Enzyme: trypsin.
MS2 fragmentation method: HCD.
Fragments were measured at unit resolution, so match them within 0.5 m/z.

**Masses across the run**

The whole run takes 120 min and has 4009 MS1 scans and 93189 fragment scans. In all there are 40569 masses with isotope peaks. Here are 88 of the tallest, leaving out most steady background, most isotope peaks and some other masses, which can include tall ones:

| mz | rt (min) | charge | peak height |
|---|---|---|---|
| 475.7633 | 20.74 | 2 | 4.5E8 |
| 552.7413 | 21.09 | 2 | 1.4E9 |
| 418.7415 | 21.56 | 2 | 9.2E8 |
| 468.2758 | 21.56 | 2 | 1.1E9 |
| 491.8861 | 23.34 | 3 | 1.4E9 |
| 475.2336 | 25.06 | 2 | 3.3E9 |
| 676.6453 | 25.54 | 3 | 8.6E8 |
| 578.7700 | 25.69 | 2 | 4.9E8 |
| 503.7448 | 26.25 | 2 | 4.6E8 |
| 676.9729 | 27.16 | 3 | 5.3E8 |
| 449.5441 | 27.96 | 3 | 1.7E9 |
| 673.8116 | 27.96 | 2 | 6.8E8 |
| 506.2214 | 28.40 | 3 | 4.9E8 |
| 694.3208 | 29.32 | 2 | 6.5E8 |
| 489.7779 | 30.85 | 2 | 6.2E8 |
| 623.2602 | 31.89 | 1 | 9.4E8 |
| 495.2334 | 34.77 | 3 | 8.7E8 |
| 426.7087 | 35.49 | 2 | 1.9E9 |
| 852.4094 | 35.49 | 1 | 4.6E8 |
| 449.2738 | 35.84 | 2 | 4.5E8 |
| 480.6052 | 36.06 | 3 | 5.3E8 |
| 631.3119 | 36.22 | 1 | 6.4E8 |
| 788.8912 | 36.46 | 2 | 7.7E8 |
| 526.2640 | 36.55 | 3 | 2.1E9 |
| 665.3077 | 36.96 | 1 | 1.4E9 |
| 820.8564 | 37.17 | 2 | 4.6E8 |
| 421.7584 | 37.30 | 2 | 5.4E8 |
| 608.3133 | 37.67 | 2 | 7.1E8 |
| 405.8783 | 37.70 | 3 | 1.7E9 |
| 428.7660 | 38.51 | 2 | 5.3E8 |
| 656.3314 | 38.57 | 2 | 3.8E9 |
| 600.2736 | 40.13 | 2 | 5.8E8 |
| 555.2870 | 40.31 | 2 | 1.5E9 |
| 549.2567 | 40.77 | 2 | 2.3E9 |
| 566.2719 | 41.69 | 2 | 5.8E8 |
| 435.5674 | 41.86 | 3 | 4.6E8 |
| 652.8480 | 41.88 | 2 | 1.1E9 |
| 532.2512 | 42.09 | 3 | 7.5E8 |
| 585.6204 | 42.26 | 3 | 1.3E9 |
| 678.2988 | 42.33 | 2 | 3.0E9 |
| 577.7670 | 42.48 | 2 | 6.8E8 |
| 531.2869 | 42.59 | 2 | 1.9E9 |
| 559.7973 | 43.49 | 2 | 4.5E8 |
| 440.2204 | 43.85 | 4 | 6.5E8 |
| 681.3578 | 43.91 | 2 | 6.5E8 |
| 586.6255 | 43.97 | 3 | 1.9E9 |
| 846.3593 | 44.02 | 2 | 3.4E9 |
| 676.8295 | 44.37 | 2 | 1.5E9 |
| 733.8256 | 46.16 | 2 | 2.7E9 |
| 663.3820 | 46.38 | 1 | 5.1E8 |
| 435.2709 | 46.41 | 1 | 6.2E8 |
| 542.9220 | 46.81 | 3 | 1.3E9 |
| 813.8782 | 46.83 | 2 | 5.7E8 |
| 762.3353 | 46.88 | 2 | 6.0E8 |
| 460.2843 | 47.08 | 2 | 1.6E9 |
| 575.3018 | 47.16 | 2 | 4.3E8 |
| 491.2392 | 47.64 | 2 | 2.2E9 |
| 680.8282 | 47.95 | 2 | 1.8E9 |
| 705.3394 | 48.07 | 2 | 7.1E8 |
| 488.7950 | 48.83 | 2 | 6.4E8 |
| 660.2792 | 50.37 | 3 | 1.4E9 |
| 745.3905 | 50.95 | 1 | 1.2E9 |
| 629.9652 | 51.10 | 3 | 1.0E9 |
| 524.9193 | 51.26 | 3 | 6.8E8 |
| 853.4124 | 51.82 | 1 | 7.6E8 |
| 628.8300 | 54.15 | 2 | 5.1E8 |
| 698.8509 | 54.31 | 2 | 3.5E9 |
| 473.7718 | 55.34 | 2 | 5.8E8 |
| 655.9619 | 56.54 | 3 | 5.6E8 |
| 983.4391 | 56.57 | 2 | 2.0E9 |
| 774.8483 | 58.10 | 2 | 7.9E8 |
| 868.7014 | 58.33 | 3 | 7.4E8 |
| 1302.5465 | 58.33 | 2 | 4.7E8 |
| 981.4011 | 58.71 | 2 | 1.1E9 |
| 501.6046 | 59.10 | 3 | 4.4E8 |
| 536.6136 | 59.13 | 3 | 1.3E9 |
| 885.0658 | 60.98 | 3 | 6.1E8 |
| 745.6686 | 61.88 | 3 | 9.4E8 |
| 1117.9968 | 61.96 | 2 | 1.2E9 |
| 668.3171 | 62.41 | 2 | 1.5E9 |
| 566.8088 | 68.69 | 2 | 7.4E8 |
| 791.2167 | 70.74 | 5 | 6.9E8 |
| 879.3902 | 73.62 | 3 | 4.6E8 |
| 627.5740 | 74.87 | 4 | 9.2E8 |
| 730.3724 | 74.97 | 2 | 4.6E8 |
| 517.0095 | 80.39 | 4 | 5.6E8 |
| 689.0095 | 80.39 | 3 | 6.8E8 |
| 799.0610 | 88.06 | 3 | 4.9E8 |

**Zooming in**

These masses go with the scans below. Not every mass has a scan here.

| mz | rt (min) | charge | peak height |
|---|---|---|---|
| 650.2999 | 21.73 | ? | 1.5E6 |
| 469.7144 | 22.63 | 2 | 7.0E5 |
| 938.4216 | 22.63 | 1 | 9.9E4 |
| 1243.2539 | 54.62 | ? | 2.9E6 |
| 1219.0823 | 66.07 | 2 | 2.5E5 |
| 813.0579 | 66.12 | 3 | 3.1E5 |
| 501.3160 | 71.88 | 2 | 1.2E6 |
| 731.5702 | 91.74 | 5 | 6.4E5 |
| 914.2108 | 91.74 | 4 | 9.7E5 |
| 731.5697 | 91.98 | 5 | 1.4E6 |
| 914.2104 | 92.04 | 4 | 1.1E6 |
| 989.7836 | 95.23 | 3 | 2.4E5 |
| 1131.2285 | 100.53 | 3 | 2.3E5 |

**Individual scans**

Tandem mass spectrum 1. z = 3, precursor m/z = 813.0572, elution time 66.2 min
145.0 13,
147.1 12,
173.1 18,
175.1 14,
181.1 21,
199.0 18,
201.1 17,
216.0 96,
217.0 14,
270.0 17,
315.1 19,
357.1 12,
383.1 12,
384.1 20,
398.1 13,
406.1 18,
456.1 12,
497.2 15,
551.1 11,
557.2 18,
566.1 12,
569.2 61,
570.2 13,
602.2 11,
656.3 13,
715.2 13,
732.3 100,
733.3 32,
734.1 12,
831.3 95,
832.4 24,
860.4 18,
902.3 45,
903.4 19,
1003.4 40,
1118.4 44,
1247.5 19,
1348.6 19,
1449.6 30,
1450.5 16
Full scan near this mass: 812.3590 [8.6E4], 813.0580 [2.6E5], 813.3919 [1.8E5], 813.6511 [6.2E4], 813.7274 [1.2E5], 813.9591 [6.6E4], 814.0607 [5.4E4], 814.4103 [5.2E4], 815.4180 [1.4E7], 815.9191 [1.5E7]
Peptide: SQVSLSLSSVTTEDTAVYYC(+57.02)AR - confident
Annotation:
732.3	y5
216.0	b2
831.3	y6
569.2	y4
902.3	y7
1118.4	y9
1003.4	y8
733.3	y5 13C
1449.6	y12
832.4	y6 13C
384.1	b4-H2O
315.1	b3
903.4	y7 13C
1247.5	y10
1348.6	y11
406.1	y3
199.0	b2-NH3
1450.5	y12 13C
497.2	b5-H2O
175.1	y1
715.2	y5-NH3 or b7
570.2	y4 13C
551.1	y4-H2O
602.2	b6

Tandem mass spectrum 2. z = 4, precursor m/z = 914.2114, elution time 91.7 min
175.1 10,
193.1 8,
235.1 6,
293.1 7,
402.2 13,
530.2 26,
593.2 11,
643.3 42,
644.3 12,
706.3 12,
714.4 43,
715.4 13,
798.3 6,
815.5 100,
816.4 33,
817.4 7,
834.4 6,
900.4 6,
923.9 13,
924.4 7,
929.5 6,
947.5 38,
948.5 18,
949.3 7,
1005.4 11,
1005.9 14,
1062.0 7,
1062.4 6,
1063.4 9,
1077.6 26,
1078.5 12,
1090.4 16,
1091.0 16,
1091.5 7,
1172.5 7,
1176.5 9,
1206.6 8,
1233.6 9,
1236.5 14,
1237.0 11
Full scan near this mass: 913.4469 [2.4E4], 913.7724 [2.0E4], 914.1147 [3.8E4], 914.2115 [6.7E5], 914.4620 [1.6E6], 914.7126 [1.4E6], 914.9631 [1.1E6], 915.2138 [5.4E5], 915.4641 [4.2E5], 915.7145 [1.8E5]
Peptide: DSADGFLKIPSKM(+57.02)DFELYLGYEYVTALQNLR - unlikely; DSADGFLKIPSKMDFE(+57.02)LYLGYEYVTALQNLR - unlikely
The site of the modification is ambiguous.
Annotation, taking the likeliest candidate:
815.5	y7
714.4	y6
643.3	y5
947.5	b9
816.4	y7 13C
1077.6	y9
530.2	y4
948.5	b9 13C
402.2	y3
715.4	y6 13C
644.3	y5 13C
706.3	b7
1078.5	y9 13C
593.2	b6
175.1	y1
1206.6	y10
798.3	y7-NH3
929.5	b9-H2O
834.4	b8

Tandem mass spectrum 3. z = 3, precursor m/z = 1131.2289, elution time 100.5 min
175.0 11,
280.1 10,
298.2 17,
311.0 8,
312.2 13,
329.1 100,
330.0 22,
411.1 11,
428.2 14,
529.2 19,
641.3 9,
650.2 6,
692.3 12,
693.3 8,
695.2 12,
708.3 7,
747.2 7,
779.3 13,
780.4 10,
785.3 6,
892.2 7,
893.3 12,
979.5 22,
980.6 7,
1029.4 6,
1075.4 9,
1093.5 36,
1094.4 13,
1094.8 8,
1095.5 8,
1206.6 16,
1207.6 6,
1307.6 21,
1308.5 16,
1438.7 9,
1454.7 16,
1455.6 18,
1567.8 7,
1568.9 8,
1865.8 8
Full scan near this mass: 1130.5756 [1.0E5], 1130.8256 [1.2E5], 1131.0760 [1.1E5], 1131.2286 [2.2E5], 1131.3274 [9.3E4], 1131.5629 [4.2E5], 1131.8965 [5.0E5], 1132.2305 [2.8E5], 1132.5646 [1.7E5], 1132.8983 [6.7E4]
Peptide: GSQYC(+57.02)VSC(+57.02)SAVNTLPSIIFTINSISYTVPGR - confident
Annotation:
329.1	y3
1093.5	y10
979.5	y9
1307.6	y12
529.2	y5
1206.6	y11
1308.5	y12 13C
1454.7	y13
428.2	y4
779.3	y7
312.2	y3-NH3
1094.4	y10 13C
695.2	b6
692.3	y6
175.0	y1
411.1	y4-NH3
1075.4	y10-H2O
311.0	y3-H2O
1568.9	y14 13C
892.2	y8
1567.8	y14
1207.6	y11 13C
1029.4	b9

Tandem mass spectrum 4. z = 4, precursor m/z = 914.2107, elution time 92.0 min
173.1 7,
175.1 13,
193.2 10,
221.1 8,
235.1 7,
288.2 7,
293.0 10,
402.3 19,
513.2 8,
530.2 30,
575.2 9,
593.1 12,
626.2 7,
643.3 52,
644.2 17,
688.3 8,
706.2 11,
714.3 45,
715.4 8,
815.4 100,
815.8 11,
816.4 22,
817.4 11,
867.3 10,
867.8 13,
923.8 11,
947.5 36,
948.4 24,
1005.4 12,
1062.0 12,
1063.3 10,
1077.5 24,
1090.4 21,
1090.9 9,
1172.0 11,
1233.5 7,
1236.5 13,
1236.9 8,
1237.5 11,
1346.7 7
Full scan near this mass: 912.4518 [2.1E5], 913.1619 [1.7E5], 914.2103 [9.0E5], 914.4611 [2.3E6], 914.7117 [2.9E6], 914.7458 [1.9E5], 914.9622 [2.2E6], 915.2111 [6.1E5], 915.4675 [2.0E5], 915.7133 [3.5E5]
Peptide: DSADGFLKIPSKM(+57.02)DFELYLGYEYVTALQNLR - unlikely; DSADGFLKIPSKMDFELYLGYE(+57.02)YVTALQNLR - unlikely
The site of the modification is ambiguous.
Annotation, taking the likeliest candidate:
815.4	y7
643.3	y5
714.3	y6
947.5	b9
530.2	y4
1077.5	y9
948.4	b9 13C
402.3	y3
644.2	y5 13C
175.1	y1
593.1	b6
706.2	b7
575.2	b6-H2O
513.2	y4-NH3
715.4	y6 13C
688.3	b7-H2O
288.2	y2
626.2	y5-NH3

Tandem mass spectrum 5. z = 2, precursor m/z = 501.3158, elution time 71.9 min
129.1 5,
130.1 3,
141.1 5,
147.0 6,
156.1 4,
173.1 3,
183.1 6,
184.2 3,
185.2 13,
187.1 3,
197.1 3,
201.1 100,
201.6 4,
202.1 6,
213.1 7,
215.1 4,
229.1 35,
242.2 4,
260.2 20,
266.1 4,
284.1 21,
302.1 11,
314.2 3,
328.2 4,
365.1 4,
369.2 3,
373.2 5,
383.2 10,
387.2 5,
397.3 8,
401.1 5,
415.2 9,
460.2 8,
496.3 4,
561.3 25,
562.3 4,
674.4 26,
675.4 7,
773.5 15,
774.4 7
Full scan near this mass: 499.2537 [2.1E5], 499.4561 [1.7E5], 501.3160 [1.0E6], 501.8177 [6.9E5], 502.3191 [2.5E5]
Peptide: DLVITSILK - confident
Annotation:
201.1	a2
229.1	b2
674.4	y6
561.3	y5
260.2	y2
773.5	y7
460.2	y4
675.4	y6 13C
774.4	y7 13C
147.0	y1
387.2	y7++
129.1	y1-H2O
373.2	y3
562.3	y5 13C
242.2	y2-H2O
328.2	b3

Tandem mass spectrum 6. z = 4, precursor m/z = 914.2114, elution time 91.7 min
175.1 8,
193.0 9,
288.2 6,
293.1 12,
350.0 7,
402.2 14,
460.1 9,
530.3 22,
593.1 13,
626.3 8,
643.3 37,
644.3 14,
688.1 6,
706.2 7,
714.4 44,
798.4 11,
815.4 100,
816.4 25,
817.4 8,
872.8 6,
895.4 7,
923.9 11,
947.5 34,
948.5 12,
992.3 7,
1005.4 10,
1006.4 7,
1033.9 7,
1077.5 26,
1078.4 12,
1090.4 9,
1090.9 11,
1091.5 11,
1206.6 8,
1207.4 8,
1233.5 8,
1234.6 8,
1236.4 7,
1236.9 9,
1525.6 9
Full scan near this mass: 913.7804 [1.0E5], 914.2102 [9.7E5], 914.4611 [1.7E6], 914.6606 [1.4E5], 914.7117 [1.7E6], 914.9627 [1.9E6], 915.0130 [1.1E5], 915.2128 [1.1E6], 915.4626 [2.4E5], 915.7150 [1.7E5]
Peptide: DSADGFLKIPSKM(+57.02)DFELYLGYEYVTALQNLR - unlikely; DSADGFLKIPSKMDFE(+57.02)LYLGYEYVTALQNLR - unlikely; DSADGFLKIPSKMD(+57.02)FELYLGYEYVTALQNLR - unlikely
The site of the modification is ambiguous.
Annotation, taking the likeliest candidate:
815.4	y7
714.4	y6
643.3	y5
947.5	b9
1077.5	y9
530.3	y4
644.3	y5 13C
402.2	y3
593.1	b6
948.5	b9 13C
1078.4	y9 13C
798.4	y7-NH3
1206.6	y10
1207.4	y10 13C
626.3	y5-NH3
706.2	b7
688.1	b7-H2O
288.2	y2

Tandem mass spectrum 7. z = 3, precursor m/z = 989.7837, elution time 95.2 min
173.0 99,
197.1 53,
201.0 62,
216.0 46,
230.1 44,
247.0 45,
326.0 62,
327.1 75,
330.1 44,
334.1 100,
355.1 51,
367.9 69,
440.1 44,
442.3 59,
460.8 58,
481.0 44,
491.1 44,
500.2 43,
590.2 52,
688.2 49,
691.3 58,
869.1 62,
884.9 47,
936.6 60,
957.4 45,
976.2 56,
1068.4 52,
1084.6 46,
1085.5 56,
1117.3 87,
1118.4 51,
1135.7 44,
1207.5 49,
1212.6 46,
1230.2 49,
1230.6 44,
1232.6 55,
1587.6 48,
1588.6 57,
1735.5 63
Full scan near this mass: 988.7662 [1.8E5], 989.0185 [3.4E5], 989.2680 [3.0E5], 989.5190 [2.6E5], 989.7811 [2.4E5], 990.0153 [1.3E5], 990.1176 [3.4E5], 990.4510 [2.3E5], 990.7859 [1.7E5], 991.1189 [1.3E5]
Peptide: SGDGC(+57.02)LESQLSVFLDEIC(+57.02)HETELSNK - probable
Annotation:
1117.3	y9
869.1	b16++
691.3	y6
1588.6	y13 13C
590.2	y5
1118.4	y9 13C
1230.2	y10
1587.6	y13
957.4	y8

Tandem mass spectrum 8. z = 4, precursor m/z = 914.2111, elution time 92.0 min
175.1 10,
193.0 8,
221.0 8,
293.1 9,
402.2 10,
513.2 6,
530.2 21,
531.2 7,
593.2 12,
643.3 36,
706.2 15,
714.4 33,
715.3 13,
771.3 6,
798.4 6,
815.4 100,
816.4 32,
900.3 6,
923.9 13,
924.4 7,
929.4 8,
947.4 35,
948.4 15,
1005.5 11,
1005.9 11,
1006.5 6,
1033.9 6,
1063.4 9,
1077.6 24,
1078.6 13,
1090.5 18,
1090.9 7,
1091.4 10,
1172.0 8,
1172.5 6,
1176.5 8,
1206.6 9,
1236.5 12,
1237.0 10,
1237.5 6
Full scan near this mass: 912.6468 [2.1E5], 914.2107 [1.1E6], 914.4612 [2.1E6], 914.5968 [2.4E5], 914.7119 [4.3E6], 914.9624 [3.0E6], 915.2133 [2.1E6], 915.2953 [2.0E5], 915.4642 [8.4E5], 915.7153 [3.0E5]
Peptide: no reliable match

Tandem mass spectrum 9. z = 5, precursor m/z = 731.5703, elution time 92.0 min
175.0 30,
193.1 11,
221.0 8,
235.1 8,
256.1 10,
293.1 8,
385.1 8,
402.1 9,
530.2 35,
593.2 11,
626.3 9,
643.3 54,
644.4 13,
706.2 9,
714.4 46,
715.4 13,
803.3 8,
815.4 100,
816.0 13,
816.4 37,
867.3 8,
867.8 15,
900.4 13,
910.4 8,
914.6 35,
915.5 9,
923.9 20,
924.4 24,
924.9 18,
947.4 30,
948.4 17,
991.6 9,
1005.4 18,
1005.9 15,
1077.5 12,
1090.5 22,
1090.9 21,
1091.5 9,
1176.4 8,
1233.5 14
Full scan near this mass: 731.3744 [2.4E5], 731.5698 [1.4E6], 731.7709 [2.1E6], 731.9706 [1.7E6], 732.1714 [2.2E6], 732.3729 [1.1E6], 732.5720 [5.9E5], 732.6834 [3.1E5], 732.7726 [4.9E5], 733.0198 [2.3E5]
Peptide: none found

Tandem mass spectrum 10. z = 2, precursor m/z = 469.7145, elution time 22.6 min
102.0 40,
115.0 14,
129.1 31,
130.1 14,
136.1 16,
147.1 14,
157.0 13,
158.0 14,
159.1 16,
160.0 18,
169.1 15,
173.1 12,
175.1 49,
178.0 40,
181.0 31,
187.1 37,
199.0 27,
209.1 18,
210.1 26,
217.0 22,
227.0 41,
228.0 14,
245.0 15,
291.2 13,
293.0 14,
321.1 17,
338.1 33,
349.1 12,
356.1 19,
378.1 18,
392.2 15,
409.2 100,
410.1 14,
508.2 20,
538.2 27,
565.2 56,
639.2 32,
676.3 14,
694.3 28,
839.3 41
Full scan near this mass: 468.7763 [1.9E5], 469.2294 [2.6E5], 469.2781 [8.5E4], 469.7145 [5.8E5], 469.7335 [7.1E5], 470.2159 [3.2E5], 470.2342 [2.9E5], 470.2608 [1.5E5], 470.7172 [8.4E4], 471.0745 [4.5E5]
Peptide: EDEGVAYR - confident
Annotation:
409.2	y3
565.2	y5
175.1	y1
227.0	b2-H2O
102.0	a1
338.1	y2
694.3	y6
217.0	a2
508.2	y4
356.1	b3-H2O
321.1	y2-NH3
136.1	Y immonium
245.0	b2
392.2	y3-NH3
158.0	y1-NH3
410.1	y3 13C
676.3	y6-H2O
157.0	y1-H2O

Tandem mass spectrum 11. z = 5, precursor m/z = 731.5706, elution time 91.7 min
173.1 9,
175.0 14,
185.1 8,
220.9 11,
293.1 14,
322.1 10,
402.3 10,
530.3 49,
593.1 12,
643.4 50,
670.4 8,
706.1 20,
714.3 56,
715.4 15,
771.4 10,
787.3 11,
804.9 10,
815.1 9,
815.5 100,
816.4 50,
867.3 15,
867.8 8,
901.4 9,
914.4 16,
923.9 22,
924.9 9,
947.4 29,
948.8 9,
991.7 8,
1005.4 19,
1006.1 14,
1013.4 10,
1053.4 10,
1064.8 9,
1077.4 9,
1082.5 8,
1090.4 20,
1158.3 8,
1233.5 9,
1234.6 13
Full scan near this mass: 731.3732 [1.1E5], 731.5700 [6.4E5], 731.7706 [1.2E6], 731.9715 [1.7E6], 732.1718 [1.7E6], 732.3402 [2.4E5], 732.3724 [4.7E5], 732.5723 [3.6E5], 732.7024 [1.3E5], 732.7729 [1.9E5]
Peptide: no reliable match

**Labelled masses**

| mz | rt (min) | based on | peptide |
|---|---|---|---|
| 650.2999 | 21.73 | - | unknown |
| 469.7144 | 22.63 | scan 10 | EDEGVAYR |
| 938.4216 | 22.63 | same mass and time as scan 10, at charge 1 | EDEGVAYR |
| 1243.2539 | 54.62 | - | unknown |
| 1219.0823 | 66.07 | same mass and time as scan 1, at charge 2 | SQVSLSLSSVTTEDTAVYYC(+57.02)AR |
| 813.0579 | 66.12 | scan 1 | SQVSLSLSSVTTEDTAVYYC(+57.02)AR |
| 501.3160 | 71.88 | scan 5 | DLVITSILK |
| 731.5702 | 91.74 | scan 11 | unknown |
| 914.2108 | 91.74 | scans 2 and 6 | DSADGFLKIPSKM(+57.02)DFELYLGYEYVTALQNLR (only a guess) |
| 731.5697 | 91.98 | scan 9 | unknown |
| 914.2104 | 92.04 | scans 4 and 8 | DSADGFLKIPSKM(+57.02)DFELYLGYEYVTALQNLR (only a guess) |
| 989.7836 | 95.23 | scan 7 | SGDGC(+57.02)LESQLSVFLDEIC(+57.02)HETELSNK |
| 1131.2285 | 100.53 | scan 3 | GSQYC(+57.02)VSC(+57.02)SAVNTLPSIIFTINSISYTVPGR |